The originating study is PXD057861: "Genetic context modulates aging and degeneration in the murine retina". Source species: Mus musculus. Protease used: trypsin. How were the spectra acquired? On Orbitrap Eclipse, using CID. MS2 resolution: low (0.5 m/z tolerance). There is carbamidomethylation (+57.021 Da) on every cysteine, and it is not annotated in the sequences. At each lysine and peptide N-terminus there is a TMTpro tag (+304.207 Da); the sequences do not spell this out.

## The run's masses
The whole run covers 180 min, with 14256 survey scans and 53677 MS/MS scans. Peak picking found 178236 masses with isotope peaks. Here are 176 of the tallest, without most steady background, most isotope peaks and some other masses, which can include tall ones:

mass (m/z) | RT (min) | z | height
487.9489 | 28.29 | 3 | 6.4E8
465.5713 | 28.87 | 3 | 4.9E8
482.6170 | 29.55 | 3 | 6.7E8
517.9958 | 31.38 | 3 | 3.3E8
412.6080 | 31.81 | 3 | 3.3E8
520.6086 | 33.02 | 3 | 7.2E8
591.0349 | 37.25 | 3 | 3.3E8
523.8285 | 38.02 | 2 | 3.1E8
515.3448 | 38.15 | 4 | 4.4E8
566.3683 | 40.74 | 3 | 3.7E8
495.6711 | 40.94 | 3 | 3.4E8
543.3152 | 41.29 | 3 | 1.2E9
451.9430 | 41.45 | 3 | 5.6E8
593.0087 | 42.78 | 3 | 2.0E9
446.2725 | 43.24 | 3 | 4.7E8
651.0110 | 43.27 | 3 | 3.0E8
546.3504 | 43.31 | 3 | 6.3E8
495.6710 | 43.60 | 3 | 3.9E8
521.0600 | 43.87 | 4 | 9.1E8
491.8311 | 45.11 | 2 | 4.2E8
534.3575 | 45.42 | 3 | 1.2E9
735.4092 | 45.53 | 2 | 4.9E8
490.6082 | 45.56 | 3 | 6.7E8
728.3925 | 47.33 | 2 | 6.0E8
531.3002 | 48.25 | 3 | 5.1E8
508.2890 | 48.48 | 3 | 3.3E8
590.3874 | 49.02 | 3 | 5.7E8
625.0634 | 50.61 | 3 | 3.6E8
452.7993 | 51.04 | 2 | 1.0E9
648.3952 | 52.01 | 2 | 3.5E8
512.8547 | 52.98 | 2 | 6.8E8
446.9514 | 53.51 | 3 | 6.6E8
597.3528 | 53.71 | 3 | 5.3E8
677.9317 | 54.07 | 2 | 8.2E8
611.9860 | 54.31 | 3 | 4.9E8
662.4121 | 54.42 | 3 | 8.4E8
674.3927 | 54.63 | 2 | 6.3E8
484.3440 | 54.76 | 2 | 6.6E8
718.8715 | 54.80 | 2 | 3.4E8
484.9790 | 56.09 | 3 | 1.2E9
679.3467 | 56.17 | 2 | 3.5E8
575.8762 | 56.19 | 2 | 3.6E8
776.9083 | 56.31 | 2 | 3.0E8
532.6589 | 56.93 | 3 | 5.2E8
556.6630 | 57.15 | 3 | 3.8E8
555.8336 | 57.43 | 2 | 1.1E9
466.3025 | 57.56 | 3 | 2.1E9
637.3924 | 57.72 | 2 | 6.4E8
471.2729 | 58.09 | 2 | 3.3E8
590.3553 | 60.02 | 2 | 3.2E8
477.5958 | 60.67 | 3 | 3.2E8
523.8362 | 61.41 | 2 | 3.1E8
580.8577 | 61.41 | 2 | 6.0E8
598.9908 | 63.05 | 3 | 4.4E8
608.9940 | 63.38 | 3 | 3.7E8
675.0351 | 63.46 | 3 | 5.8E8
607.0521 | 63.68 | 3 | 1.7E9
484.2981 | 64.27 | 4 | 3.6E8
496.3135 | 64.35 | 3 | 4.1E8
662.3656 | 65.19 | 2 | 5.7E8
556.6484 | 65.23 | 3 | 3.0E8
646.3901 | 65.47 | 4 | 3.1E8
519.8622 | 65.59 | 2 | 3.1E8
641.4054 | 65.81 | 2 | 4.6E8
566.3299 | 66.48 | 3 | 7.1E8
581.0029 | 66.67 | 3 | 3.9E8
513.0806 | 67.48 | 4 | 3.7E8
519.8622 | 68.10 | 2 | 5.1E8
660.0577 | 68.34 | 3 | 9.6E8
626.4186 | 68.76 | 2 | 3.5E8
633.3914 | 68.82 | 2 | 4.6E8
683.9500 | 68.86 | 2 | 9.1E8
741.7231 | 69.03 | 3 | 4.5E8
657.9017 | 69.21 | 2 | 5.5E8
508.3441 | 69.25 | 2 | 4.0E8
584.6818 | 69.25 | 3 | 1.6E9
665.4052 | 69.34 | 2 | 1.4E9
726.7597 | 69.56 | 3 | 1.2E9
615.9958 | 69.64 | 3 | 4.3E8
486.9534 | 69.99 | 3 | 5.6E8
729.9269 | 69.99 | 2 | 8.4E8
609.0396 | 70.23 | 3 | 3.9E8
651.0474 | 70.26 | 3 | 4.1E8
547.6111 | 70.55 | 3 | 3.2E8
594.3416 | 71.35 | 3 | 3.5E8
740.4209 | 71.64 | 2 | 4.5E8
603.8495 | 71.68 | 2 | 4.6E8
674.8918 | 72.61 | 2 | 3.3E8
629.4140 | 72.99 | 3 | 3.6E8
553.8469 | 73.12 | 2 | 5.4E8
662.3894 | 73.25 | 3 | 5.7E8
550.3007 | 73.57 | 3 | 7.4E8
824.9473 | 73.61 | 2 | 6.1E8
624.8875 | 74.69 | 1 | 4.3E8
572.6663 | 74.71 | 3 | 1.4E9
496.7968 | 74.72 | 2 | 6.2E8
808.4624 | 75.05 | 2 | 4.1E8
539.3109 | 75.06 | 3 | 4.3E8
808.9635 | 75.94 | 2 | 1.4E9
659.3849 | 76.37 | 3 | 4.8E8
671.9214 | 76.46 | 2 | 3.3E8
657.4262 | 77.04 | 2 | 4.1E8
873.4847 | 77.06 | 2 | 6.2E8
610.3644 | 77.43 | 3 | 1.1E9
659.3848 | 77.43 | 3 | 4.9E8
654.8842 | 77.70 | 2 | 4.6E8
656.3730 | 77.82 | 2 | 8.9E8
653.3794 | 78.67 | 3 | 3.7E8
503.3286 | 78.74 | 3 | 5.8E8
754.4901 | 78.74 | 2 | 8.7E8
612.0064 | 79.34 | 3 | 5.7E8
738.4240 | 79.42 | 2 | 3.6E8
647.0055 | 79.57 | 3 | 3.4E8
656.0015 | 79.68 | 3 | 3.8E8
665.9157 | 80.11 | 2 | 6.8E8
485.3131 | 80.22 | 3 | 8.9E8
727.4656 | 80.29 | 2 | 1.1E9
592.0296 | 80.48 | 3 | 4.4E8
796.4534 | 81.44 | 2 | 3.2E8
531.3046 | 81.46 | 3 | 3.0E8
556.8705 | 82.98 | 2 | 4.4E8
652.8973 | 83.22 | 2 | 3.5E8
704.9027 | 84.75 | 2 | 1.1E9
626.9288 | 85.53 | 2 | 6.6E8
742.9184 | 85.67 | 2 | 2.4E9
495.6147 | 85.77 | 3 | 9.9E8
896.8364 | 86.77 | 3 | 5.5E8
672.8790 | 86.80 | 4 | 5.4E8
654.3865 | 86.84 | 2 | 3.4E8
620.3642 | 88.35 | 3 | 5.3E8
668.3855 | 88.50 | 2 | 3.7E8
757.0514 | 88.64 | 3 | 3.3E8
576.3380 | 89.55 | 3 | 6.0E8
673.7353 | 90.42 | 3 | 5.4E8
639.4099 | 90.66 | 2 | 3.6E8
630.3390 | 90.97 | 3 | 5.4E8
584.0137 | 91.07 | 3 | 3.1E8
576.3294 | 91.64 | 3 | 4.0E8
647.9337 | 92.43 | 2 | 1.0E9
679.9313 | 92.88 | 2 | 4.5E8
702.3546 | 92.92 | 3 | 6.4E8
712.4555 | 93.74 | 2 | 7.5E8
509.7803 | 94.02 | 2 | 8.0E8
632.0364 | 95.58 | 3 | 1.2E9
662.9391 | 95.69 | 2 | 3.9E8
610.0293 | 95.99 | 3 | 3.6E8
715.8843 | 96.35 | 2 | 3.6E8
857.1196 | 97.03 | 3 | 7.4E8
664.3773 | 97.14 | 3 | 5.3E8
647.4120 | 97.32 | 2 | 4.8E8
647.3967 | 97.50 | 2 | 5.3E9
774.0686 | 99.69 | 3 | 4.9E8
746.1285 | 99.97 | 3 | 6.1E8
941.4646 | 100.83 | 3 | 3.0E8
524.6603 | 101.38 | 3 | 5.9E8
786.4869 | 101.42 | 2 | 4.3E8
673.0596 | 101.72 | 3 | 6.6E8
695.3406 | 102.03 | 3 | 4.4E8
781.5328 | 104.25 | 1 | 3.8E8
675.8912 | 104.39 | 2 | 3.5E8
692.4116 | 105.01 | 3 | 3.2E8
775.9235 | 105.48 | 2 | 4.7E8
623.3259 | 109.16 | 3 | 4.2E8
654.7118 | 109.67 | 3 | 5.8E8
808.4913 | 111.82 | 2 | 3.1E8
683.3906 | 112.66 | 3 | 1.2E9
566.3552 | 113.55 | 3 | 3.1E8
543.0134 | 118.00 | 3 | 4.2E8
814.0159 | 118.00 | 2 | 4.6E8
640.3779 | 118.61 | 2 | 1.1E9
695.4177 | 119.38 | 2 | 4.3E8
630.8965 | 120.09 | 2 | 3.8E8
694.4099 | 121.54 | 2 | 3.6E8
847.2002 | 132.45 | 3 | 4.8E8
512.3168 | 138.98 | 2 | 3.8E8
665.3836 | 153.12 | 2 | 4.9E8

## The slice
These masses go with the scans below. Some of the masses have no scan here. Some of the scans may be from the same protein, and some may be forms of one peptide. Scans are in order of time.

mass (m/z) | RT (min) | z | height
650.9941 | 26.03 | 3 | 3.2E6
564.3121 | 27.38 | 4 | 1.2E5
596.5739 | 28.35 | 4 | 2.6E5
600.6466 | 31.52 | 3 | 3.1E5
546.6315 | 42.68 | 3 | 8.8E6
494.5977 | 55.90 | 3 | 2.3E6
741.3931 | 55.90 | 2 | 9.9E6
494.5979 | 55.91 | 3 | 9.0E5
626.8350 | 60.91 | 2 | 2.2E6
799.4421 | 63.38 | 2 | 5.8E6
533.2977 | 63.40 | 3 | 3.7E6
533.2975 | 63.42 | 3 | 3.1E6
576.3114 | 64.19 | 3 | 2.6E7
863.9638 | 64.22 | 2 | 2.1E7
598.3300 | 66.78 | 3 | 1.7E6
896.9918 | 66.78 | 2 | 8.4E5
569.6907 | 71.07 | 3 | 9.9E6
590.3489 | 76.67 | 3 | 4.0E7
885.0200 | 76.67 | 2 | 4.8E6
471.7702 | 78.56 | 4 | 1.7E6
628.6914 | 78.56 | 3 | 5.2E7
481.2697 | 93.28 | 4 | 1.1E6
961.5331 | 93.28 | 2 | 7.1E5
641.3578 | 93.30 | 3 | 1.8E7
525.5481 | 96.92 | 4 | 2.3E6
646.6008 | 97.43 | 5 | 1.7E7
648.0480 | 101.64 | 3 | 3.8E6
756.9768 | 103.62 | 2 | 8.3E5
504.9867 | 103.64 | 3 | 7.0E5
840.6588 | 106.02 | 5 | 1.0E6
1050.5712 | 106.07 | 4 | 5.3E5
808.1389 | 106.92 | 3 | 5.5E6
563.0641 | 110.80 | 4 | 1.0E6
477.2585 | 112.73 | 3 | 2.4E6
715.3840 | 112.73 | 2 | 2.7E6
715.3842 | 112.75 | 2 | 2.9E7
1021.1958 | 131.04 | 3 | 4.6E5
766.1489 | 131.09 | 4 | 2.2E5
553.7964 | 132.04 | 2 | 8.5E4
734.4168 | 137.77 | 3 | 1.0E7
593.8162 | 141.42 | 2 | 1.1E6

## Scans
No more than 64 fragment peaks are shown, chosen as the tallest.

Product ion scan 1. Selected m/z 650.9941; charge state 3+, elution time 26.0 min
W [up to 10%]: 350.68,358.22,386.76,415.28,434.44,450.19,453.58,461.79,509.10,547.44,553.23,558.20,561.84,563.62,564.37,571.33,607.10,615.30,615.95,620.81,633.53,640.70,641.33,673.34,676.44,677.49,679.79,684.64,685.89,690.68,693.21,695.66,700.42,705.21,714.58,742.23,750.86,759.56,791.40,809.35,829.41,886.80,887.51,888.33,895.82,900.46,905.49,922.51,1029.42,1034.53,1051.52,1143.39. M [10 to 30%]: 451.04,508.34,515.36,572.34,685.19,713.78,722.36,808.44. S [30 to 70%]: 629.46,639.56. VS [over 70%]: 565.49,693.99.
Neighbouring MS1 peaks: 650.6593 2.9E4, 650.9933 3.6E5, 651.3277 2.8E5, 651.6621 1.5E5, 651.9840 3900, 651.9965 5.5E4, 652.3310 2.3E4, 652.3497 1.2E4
Top hit: EHEEAENNEGGK
Confidence: 99%
Alternative assignments: none close
Annotated peaks:
b3^2 350.68
b4^2 415.28
b5^2 451.04
y2 508.34
b6^2 515.36
y8^2 561.84
y3 565.49
b2 571.33
b7^2 572.34
b8^2 629.46
y4-H2O 676.44
y4-H2O+i 677.49
b9^2 693.99
b3 700.42
b10-NH3^2 or b10-H2O^2 713.78
b10^2 722.36
y11^2 759.56
y5-NH3 791.40
y5 808.44
y5+i 809.35
b4 829.41
b5 900.46
y6-NH3 905.49
y6 922.51
b6 1029.42
y7-NH3 1034.53
y7 1051.52

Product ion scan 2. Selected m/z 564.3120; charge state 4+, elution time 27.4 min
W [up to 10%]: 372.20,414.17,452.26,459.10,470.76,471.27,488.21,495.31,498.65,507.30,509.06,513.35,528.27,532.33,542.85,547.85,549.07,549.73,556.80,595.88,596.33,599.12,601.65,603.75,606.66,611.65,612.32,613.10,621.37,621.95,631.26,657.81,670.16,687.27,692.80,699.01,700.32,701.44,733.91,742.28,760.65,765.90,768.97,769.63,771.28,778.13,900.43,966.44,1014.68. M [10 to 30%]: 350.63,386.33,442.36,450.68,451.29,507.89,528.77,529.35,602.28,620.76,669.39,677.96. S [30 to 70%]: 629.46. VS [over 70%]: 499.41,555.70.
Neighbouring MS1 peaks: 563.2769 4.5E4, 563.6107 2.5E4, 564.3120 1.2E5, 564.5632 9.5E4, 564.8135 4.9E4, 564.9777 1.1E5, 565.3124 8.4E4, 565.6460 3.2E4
Top hit: HEEAENNEGGKK
Confidence: 99%
Alternative assignments: none close
Annotated peaks:
b3^2 350.63
b4^2 386.33
b1 or y2^2 442.36
b5^2 450.68
y1 451.29
y1+i 452.26
y4^2 or b6-NH3^2 499.41
b6^2 507.89
b7-H2O^2 555.70
b11^3 602.28
y6^2 621.37
b8^2 629.46
b9^2 657.81
y7-NH3^2 or y7-H2O^2 669.39
b3 700.32
b3+i 701.44
y8-NH3^2 or y8-H2O^2 733.91
b4 771.28
y9^2 778.13
b5 900.43

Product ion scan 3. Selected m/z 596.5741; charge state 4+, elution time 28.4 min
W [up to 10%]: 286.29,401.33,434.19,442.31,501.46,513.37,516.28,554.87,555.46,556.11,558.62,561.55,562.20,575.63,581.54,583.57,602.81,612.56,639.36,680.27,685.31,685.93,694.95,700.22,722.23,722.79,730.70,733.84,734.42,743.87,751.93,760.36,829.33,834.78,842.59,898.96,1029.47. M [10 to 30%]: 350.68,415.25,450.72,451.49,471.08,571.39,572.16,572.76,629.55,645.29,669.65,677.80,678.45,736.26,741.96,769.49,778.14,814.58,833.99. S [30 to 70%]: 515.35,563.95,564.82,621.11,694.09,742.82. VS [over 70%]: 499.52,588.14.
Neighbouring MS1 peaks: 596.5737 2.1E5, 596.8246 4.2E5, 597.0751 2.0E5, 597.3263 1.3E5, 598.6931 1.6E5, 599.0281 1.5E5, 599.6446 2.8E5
Relative to scan 2, the neutral mass is about 129.05 Da heavier. The peaks in common include that scan's y1, y6^2 and y9^2. Moved by the same mass, divided by the ion's charge: that scan's b3 to 829.33 (b4 here), b3^2 to 415.25 (b4^2 here), b4^2 to 450.72 (b5^2 here), b5 to 1029.47 (b6 here), b5^2 to 515.35 (b6^2 here).
Top hit: EHEEAENNEGGKK
Confidence: 99%
Alternative assignments: none close
Annotated peaks:
b2^2 286.29
b3^2 350.68
b4^2 415.25
b1 434.19
y2^2 442.31
b5^2 450.72
y1 451.49
y3^2 471.08
y4^2 499.52
b6^2 515.35
y5^2 or b7-NH3^2 563.95
b2 571.39
b7^2 572.76
y6^2 621.11
b8^2 629.55
b12^3 or y12-NH3^3 645.29
y7^2 677.80
b9^2 694.09
b3 700.22
b11-H2O^2 741.96
y8^2 742.82
y9^2 778.14
b4 829.33
y10^2 842.59
b6 1029.47

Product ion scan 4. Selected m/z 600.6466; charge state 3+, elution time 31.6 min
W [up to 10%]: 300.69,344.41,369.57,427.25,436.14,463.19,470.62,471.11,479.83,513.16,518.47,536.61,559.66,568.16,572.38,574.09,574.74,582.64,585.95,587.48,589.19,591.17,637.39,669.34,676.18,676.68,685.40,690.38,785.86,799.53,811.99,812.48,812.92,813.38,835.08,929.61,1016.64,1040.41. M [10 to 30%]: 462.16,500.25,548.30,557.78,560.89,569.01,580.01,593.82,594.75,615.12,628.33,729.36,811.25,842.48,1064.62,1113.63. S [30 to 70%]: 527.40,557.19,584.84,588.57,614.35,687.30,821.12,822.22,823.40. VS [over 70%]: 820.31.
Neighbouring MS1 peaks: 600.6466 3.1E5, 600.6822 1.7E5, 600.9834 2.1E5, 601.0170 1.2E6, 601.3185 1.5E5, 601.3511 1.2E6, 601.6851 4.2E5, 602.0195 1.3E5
Top hit: GTHSPSSLDSPPASR
Confidence: 99%
Alternative assignments: none close
Annotated peaks:
b3^2 300.69
b4^2 344.41
b7^2 479.83
y5 527.40
y11-H2O^2 548.30
y11^2 557.19
a3 572.38
b9-H2O^2 584.84
b9^2 593.82
y6 614.35
b10-H2O^2 628.33
b10^2 637.39
b4 687.30
y7 729.36
b14^2 813.38
y8 842.48
y9 929.61
y10 1016.64
y11 1113.63

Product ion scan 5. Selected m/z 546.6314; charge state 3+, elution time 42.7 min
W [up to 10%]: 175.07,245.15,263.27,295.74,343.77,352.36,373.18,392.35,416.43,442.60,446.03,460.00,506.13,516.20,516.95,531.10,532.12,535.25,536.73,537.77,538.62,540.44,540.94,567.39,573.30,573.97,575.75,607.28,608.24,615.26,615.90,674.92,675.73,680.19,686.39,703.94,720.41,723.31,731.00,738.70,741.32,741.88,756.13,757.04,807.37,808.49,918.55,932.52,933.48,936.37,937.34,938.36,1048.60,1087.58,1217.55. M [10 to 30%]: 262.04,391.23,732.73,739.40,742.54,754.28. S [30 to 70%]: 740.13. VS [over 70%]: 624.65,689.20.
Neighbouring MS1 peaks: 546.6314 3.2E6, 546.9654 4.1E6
Top hit: REIQSITDESR
Confidence: 99%
Alternative assignments: none close
Annotated peaks:
y1 175.07
y2 262.04
y3 391.23
y3+i 392.35
y5 607.28
b8^2 624.65
b3-NH3 686.39
b9^2 689.20
y6 720.41
b10^2 732.73
y7 807.37
y7+i 808.49
b5 918.55

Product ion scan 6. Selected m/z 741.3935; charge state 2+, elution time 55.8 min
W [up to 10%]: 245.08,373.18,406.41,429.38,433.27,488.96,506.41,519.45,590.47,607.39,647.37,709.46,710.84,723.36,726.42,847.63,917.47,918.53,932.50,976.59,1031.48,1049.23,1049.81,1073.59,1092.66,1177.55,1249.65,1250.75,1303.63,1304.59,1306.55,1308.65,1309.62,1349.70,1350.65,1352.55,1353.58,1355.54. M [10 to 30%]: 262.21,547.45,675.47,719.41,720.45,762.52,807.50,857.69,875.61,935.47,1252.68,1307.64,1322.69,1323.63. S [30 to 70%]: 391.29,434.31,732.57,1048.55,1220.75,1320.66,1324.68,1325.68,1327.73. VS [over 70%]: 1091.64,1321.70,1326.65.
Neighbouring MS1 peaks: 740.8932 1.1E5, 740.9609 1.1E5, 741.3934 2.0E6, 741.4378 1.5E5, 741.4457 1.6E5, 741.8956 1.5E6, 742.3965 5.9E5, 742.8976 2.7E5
Relative to scan 5, this peptide measures about 156.10 Da lighter. The peaks in common include that scan's y2, y3, y5, y6 and y7. Shifted by that mass: that scan's b5 to 762.52 (b4 here).
Top hit: EIQSITDESR
Confidence: 99%
Alternative assignments: none close
Annotated peaks:
y2 262.21
y3-H2O 373.18
y3 391.29
a1 406.41
b1 434.31
y4 506.41
a2 519.45
b2 547.45
y5 607.39
b3 675.47
y6 720.45
precursor-H2O^2 732.57
b4 762.52
y7 807.50
a5 847.63
b5-H2O 857.69
b5 875.61
y8-H2O 917.47
y8-NH3 918.53
y8 935.47
b6 976.59
y9-NH3 1031.48
y9 1048.55
b7-H2O 1073.59
b7 1091.64
b7+i 1092.66
b8 1220.75
b9 1307.64
b9+i 1308.65

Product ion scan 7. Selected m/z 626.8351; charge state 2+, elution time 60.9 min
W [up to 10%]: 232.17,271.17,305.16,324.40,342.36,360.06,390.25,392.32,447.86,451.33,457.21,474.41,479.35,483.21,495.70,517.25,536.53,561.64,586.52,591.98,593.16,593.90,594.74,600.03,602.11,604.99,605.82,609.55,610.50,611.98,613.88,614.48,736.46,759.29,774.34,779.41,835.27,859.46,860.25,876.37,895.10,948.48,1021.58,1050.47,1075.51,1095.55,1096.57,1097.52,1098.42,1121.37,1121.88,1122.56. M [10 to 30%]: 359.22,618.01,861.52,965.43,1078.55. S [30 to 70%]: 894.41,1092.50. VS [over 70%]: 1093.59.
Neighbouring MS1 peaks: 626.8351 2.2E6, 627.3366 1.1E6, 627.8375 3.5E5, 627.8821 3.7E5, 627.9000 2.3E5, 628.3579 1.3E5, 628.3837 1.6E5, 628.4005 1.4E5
Top hit: SSGGWDALR
Confidence: 99%
Alternative assignments: none close
Annotated peaks:
y3 359.22
y3+i 360.06
b1 392.32
precursor-H2O^2 618.01
y7 774.34
b5 779.41
y8 861.52
b6 894.41
b7 965.43
b8 1078.55

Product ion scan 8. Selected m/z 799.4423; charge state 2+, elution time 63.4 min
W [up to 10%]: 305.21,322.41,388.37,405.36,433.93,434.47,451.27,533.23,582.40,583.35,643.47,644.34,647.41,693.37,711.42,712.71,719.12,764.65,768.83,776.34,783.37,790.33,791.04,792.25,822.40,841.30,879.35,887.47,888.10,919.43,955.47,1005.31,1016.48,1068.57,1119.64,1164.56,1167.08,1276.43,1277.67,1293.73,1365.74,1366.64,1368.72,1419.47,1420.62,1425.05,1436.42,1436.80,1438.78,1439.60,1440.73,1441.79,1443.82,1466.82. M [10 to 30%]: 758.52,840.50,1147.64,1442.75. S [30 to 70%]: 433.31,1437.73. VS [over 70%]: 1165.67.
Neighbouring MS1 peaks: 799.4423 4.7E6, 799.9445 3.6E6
Top hit: QPLDEEMK
Confidence: 99%
Alternative assignments: none close
Annotated peaks:
a1 405.36
b1 433.31
y1 451.27
y2 582.40
b3 643.47
b3+i 644.34
y3 711.42
b4 758.52
y4-H2O 822.40
y4 840.50
y4+i 841.30
b5 887.47
y5 955.47
b6 1016.48
b7 1147.64
y7 1165.67

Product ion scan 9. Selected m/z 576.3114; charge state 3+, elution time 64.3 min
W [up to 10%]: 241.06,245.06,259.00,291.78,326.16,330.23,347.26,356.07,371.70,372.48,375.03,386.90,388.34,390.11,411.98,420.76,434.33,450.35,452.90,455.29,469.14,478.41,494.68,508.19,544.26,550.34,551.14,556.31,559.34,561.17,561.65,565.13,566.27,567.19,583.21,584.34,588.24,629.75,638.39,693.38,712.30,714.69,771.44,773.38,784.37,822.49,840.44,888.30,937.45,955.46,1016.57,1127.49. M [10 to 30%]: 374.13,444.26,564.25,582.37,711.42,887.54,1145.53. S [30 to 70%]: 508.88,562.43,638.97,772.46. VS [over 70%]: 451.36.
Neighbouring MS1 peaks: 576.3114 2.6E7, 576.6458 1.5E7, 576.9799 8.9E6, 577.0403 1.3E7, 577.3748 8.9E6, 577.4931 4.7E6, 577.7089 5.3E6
Relative to scan 8, this peptide measures about 129.04 Da heavier. Recurring here: that scan's y1, y2, y3, y4 and y5. Moved by the same mass: that scan's b1 to 562.43 (b2 here), b3 to 772.46 (b4 here), b4 to 887.54 (b5 here), b5 to 1016.57 (b6 here), b6 to 1145.53 (b7 here).
Top hit: EQPLDEEMK
Confidence: 99%
Alternative assignments: none close
Annotated peaks:
y2^2 291.78
b4^2 386.90
y4^2 420.76
b5^2 444.26
y1 451.36
y5^2 478.41
b6^2 508.88
b2-H2O 544.26
b2 562.43
b7-H2O^2 or y2-H2O 564.25
y2 582.37
y2+i 583.21
y8-H2O^2 638.39
b8^2 638.97
y3 711.42
y3+i 712.30
b4 772.46
b4+i 773.38
y4 840.44
b5 887.54
y5 955.46
b6 1016.57
b7 1145.53

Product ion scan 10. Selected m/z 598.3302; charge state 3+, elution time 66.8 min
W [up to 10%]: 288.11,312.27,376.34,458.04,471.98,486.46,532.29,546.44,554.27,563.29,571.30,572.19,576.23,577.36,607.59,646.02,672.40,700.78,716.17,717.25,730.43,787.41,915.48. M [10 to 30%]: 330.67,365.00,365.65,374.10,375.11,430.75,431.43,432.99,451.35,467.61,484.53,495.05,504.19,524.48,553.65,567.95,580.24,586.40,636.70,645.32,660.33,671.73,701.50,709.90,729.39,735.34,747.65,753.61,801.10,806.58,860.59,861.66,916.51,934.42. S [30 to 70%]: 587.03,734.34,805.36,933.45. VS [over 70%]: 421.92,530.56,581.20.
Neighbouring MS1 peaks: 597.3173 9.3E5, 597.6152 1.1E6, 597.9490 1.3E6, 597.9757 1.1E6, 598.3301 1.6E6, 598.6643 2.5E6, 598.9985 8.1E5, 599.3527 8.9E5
Top hit: QVQSLQAETESLR
Confidence: 99%
Alternative assignments: none close
Annotated peaks:
y2 288.11
y3 375.11
b6^2 495.05
y4 504.19
b7^2 530.56
b2 532.29
b9^2 645.32
b3 660.33
b10-H2O^2 700.78
b10^2 709.90
y6-NH3 717.25
b4-H2O 729.39
y6 734.34
b11^2 753.61
y7 805.36
b5 860.59
y8-H2O 915.48
y8 933.45
y8+i 934.42

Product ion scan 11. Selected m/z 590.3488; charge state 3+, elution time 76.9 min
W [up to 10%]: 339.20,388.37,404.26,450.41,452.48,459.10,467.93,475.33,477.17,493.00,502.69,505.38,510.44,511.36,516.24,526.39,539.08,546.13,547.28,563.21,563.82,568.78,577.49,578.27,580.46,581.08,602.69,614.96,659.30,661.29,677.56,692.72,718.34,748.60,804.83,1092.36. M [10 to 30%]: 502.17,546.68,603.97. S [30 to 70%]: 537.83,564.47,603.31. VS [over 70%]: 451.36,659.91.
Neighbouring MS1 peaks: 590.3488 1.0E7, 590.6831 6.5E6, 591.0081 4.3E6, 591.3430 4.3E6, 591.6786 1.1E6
Top hit: VAGDASESALLK
Confidence: 99%
Alternative assignments: none close
Annotated peaks:
y1 451.36
y1+i 452.48
b7^2 467.93
b8-H2O^2 502.17
b8^2 511.36
b9-H2O^2 537.83
b9^2 546.68
y2 564.47
b10^2 603.31
b11^2 659.91
y3 677.56
b5 718.34

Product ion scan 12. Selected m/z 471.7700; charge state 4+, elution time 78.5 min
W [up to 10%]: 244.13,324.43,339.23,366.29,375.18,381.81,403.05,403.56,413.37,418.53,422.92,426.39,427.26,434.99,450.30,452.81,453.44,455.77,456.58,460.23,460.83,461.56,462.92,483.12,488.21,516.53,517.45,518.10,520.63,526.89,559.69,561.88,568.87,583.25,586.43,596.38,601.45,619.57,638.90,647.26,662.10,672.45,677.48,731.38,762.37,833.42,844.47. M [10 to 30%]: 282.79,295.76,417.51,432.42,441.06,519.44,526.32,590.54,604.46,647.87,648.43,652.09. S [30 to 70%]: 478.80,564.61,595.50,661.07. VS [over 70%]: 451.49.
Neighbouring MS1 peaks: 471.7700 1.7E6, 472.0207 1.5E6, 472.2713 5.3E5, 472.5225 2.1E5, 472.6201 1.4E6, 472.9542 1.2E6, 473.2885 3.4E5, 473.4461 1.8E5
Compared with scan 11, this peptide measures about 115.03 Da heavier. The peaks in common include scan 11's y1 and y2. Shifted by that mass, divided by the ion's charge: that scan's b9^2 to 604.46 (b10^2 here), b10^2 to 661.07 (b11^2 here).
Top hit: DVAGDASESALLK
Confidence: 99%
Alternative assignments: none close
Annotated peaks:
y2^2 282.79
b6^2 417.51
y1 451.49
y6^2 483.12
b2 519.44
b2+i 520.63
y7^2 526.32
y8^2 561.88
y2 564.61
b3 590.54
b10-H2O^2 595.50
b10^2 604.46
y10^2 647.87
b11-H2O^2 652.09
b11^2 661.07

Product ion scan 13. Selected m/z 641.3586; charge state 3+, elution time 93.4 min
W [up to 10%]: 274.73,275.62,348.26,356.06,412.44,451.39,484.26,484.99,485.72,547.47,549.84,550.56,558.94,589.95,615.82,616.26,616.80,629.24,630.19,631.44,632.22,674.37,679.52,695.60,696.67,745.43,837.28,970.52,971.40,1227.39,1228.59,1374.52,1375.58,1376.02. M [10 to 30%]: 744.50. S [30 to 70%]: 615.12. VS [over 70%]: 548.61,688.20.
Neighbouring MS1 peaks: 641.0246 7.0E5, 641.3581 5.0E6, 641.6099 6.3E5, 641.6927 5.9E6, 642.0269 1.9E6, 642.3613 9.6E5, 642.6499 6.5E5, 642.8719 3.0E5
Top hit: YYLPEEQFPK
Confidence: 99%
Alternative assignments: none close
Annotated peaks:
y2^2 274.73
y3^2 348.26
y1 451.39
y2 548.61
b6^2 550.56
y7^2 589.95
b2 631.44
b8^2 688.20
y3 695.60
y3+i 696.67
b3 744.50
b3+i 745.43
b5 970.52
b5+i 971.40
b8 1374.52
b8+i 1375.58

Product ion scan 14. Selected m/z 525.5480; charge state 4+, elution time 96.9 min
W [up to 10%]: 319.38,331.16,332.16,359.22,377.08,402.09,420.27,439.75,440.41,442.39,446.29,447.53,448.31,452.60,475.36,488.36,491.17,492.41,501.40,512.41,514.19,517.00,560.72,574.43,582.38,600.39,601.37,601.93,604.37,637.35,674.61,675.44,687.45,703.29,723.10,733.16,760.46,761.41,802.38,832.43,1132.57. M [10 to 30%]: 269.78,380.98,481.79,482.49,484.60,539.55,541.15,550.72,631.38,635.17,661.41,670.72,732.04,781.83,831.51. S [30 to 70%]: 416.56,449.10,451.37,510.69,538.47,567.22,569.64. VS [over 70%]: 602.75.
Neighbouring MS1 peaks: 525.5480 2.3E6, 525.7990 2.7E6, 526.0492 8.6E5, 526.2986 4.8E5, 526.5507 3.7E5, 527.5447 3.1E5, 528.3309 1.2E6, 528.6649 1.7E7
Top hit: ADIGVAMGIAGSDVSK
Confidence: 99%
Alternative assignments: none close
Annotated peaks:
y2^2 269.78
b5^2 380.98
b6^2 416.56
y5^2 420.27
y6^2 449.10
y1 451.37
b7^2 481.79
y7^2 484.60
b2 491.17
b8^2 510.69
y2 538.47
y2+i 539.55
y8^2 541.15
b9^2 567.22
y9^2 569.64
b10^2 602.75
b3 604.37
y10^2 635.17
y3 637.35
b4 661.41
y11^2 670.72
b13^2 732.04
b5 760.46
b5+i 761.41
b14^2 781.83
b6 831.51
b6+i 832.43
b9 1132.57

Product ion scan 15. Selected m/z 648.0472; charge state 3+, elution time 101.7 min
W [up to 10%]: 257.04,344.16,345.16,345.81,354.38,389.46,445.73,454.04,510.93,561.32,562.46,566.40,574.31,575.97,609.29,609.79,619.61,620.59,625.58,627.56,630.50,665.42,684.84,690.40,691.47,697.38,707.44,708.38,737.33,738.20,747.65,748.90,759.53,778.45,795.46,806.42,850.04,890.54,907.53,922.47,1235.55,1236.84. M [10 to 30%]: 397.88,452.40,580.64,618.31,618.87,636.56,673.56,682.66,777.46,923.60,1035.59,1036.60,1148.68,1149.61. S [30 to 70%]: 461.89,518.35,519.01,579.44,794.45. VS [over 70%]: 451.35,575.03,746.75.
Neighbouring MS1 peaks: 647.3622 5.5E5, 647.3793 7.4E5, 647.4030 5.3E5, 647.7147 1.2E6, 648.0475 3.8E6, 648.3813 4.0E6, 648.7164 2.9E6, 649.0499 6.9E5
Top hit: FGGVQELLSQQK
Confidence: 99%
Alternative assignments: none close
Annotated peaks:
y3^2 354.38
y4^2 397.88
y1 451.35
y1+i 452.40
b6^2 461.89
y6^2 510.93
b7^2 518.35
y2-NH3 562.46
b8^2 575.03
y2 579.44
y2+i 580.64
b9^2 618.31
b4 665.42
b10-H2O^2 673.56
b10^2 682.66
y3-NH3 690.40
y3 707.44
b11^2 746.75
y4-NH3 777.46
y4-NH3+i 778.45
y4 794.45
y4+i 795.46
y5-NH3 890.54
y5 907.53
b6 922.47
b7 1035.59
b8 1148.68

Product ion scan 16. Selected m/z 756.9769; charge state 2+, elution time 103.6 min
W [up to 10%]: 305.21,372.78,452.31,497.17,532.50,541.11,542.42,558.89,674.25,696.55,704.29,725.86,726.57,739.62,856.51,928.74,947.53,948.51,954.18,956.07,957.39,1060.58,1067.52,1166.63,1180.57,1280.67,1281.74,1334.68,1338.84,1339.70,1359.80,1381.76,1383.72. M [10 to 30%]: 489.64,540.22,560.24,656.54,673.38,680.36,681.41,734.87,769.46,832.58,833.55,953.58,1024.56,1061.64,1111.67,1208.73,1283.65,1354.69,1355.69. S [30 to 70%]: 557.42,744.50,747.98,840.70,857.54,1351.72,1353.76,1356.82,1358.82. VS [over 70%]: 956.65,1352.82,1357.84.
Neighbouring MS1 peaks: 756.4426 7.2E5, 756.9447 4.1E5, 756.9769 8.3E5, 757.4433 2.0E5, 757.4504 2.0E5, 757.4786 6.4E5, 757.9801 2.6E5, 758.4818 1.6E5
Top hit: PSALALVPLTAR
Confidence: 99%
Alternative assignments: none close
Annotated peaks:
a3 532.50
y5-NH3 540.22
y5-NH3+i 541.11
b3-H2O 542.42
y5 557.42
b3 560.24
y6 656.54
b4 673.38
b4+i 674.25
b5-H2O 726.57
b5 744.50
precursor-H2O^2 747.98
y7 769.46
y8 840.70
b6 857.54
y9 953.58
b7 956.65
y10 1024.56
y11 1111.67
b9 1166.63
b11 1338.84
b11+i 1339.70

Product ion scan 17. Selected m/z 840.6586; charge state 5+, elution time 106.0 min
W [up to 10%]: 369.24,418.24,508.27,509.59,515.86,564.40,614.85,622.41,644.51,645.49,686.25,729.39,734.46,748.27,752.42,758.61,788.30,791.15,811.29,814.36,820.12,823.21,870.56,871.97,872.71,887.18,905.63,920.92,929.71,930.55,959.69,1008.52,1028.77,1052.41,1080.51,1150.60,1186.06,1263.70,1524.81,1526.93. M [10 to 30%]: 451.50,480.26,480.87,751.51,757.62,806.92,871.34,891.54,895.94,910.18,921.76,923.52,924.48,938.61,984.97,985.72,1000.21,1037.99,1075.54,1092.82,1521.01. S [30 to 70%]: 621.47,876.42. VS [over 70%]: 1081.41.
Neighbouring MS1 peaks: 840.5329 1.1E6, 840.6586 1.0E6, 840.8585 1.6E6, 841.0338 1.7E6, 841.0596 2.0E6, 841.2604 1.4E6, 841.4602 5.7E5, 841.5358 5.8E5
Top hit: KPPVPLDWAEVQSQGEANADQQNEPQLGLK
Confidence: 99%
Alternative assignments: none close
Annotated peaks:
b1^2 369.24
y1 451.50
y6^2 480.26
b4^2 515.86
y2 564.40
y3 621.47
y3+i 622.41
y4 734.46
b9^2 806.92
y12^2 823.21
b11^2 920.92
y6 959.69
b12^2 984.97
y16^2 1008.52
b13^2 1028.77
b14^2 1092.82
b16^2 1186.06
b8-NH3 1524.81

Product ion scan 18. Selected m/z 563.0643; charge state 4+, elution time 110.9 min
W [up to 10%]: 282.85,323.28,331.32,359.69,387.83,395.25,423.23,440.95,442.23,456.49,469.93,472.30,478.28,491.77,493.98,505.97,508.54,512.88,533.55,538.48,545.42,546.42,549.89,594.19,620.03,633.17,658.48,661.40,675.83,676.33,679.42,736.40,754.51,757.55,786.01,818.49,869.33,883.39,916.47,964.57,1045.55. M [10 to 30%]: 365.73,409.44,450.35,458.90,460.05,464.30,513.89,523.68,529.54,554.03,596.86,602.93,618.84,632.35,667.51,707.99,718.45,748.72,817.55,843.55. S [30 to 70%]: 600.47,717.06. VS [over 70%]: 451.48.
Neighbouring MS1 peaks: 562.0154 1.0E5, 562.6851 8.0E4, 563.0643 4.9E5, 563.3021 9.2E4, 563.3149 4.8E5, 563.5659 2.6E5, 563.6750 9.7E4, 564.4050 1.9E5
Top hit: LNEGVVEFASYGDLK
Confidence: 99%
Alternative assignments: none close
Annotated peaks:
b5^2 409.44
y5^2 450.35
y1 451.48
b6^2 458.90
b7^2 523.68
y7^2 529.54
b8^2 596.86
y8^2 602.93
b9^2 632.35
y9^2 667.51
y3 679.42
y10-H2O^2 707.99
y10^2 717.06
b4 718.45
y4 736.40
b11-H2O^2 748.72
b5 817.55
b5+i 818.49
b13^2 843.55
b7 1045.55

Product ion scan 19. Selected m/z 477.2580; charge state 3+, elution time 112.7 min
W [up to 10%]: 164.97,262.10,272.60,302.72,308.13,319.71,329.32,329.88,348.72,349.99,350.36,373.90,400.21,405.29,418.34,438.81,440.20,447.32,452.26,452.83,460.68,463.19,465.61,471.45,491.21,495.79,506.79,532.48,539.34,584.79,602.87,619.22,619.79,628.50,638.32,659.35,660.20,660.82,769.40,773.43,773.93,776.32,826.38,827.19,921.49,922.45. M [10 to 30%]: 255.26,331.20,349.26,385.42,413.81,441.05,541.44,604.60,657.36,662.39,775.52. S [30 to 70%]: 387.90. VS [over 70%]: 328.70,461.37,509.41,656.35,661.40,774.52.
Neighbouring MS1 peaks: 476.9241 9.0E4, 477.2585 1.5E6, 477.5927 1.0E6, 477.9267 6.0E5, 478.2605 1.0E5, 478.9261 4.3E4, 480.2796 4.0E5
Top hit: LWGLFCSSR
Confidence: 99%
Alternative assignments: none close
Annotated peaks:
y4^2 255.26
y2 262.10
y5^2 328.70
y3-H2O 331.20
y3 349.26
y6^2 385.42
b4^2 387.90
y7^2 413.81
b1 418.34
b5^2 461.37
y8^2 506.79
y4 509.41
b6-H2O^2 532.48
b6^2 541.44
b7^2 584.79
b2 604.60
y5 656.35
y5+i 657.36
b3 661.40
b3+i 662.39
y6 769.40
b4 774.52
b4+i 775.52
y7 826.38
y7+i 827.19
b5 921.49
b5+i 922.45

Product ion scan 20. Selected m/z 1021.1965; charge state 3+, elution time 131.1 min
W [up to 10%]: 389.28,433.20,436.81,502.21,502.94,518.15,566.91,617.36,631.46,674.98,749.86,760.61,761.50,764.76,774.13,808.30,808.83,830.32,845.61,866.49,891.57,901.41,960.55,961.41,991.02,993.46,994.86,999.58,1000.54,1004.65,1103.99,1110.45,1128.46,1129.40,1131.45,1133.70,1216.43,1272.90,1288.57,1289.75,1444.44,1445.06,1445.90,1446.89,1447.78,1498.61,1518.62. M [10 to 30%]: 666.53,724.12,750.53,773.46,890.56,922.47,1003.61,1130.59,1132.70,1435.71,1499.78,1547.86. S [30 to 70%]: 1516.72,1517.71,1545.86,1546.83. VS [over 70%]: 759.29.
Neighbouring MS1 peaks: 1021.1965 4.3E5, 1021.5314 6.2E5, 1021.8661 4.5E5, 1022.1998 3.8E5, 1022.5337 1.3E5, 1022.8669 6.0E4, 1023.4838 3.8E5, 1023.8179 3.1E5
Top hit: QLAGSELEQADVPMGTGLDDVLETIR
Confidence: 99%
Alternative assignments: none close
Annotated peaks:
y3 389.28
b1 433.20
b3 617.36
y5 631.46
b10^2 666.53
b11^2 724.12
y14^2 759.29
b5 761.50
b12^2 773.46
y7 845.61
b6 890.56
b6+i 891.57
y17^2 901.41
y8 960.55
b7 1003.61
b7+i 1004.65
y10 1130.59
y10+i 1131.45
b8 1132.70
b8+i 1133.70
b22^2 1272.90
y12 1288.57
y12+i 1289.75
b25-H2O^2 or b25-NH3^2 1435.71
b25^2 1444.44
y14-NH3 1499.78
y14 1516.72
y14+i 1517.71
b12 1545.86
b12+i 1546.83

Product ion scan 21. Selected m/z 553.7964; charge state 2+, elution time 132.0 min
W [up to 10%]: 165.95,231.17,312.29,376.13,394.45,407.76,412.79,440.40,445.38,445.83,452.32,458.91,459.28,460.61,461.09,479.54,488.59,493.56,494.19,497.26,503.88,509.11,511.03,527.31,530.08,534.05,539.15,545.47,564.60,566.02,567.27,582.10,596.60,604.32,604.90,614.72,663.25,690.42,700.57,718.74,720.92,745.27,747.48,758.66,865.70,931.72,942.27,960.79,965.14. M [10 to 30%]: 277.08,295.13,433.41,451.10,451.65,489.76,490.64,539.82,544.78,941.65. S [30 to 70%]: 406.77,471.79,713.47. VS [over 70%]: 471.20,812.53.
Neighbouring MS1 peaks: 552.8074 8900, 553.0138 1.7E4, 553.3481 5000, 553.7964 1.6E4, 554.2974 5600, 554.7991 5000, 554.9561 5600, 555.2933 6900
Top hit: GFGFVEF
Confidence: 99%
Alternative assignments: none close
Annotated peaks:
y2-H2O 277.08
y2 295.13
y3 394.45
precursor-H2O^2 544.78
b4 713.47
y6 745.27
b5 812.53
b6 941.65

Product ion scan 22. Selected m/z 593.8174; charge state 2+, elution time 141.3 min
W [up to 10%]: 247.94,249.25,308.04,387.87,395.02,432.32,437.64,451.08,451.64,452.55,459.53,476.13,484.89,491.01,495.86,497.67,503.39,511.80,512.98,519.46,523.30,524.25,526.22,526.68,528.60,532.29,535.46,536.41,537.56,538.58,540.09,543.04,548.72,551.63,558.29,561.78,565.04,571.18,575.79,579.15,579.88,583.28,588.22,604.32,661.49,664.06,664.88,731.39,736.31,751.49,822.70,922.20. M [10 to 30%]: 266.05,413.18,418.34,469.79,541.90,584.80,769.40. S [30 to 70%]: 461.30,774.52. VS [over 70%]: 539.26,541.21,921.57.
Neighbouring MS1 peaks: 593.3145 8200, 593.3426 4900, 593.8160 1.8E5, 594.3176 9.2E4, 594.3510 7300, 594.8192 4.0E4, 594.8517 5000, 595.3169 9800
Relative to scan 19, the neutral mass is about 243.13 Da lighter. The peaks in common include that scan's b1, b2, b3, b4 and b5. Moved by the same mass: scan 19's y4 to 266.05 (y2 here), y5 to 413.18 (y3 here), y6 to 526.22 (y4 here), y7 to 583.28 (y5 here).
Top hit: LWGLFCS
Confidence: 99%
Alternative assignments: none close
Annotated peaks:
y2 266.05
y3 413.18
b1 418.34
y4 526.22
y5 583.28
precursor-H2O^2 584.80
b2 604.32
b3 661.49
y6 769.40
b4 774.52
b5 921.57

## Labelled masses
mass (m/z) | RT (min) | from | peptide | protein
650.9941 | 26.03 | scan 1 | EHEEAENNEGGK | Slc12a5
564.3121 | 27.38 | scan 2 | HEEAENNEGGKK | Slc12a5
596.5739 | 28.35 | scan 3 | EHEEAENNEGGKK | Slc12a5
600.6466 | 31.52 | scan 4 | GTHSPSSLDSPPASR | Bfsp2
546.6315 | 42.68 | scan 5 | REIQSITDESR | Slc12a5
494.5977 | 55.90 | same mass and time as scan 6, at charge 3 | EIQSITDESR | Slc12a5
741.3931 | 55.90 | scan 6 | EIQSITDESR | Slc12a5
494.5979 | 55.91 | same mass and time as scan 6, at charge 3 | EIQSITDESR | Slc12a5
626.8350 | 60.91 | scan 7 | SSGGWDALR | Bfsp2
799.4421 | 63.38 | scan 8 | QPLDEEMK | Atp1a3
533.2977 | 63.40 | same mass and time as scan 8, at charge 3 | QPLDEEMK | Atp1a3
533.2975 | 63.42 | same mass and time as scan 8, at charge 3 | QPLDEEMK | Atp1a3
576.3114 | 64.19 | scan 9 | EQPLDEEMK | Atp1a3
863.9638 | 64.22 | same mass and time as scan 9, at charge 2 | EQPLDEEMK | Atp1a3
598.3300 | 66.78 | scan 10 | QVQSLQAETESLR | Bfsp2
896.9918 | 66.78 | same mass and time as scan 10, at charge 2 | QVQSLQAETESLR | Bfsp2
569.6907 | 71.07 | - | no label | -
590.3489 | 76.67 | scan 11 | VAGDASESALLK | Atp1a3 (or a close relative)
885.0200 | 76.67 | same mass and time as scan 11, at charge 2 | VAGDASESALLK | Atp1a3 (or a close relative)
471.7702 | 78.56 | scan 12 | DVAGDASESALLK | Atp1a3
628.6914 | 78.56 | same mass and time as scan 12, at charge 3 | DVAGDASESALLK | Atp1a3
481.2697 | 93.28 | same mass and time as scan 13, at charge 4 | YYLPEEQFPK | Atp1a3
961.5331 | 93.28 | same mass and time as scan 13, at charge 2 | YYLPEEQFPK | Atp1a3
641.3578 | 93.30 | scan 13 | YYLPEEQFPK | Atp1a3
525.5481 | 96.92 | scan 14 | ADIGVAMGIAGSDVSK | Atp1a3
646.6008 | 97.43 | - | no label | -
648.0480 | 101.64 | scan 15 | FGGVQELLSQQK | Oard1
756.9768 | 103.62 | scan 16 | PSALALVPLTAR | Ccdc177
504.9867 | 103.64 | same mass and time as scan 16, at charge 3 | PSALALVPLTAR | Ccdc177
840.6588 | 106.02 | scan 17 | KPPVPLDWAEVQSQGEANADQQNEPQLGLK | Uba2
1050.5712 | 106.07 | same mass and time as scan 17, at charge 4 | KPPVPLDWAEVQSQGEANADQQNEPQLGLK | Uba2
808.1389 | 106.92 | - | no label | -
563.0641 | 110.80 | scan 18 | LNEGVVEFASYGDLK | Srsf5
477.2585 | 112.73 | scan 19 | LWGLFCSSR | Slc12a5
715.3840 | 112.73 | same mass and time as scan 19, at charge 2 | LWGLFCSSR | Slc12a5
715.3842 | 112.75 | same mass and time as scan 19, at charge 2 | LWGLFCSSR | Slc12a5
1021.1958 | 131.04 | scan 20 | QLAGSELEQADVPMGTGLDDVLETIR | Bfsp2
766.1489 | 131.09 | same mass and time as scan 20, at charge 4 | QLAGSELEQADVPMGTGLDDVLETIR | Bfsp2
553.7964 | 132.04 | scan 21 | GFGFVEF | Srsf5
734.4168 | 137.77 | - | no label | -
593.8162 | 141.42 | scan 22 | LWGLFCS | Slc12a5

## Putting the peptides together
- Scans 1, 2, 3, 5, 6, 19 and 22: 7 peptides of Solute carrier family 12 member 5 (Slc12a5, Q91V14). These scans cover residues 100-112, 340-348 and 951-961 of its 1138 residues.
- Scans 4, 7, 10 and 20: 4 peptides of Phakinin (Bfsp2, Q6NVD9). These scans cover residues 30-44, 147-155, 252-277 and 328-340 of its 416 residues.
- Scans 8, 9, 11, 12, 13 and 14: 6 peptides of Sodium/potassium-transporting ATPase subunit alpha-3 (Atp1a3, Q6PIC6). These scans cover residues 436-448, 517-525, 548-557 and 718-733 of its 1013 residues. 1 of the peptides could also come from a close relative.
- Scans 18 and 21: 2 peptides of Serine/arginine-rich splicing factor 5 (Srsf5, O35326). These scans cover residues 38-44 and 144-158 of its 269 residues.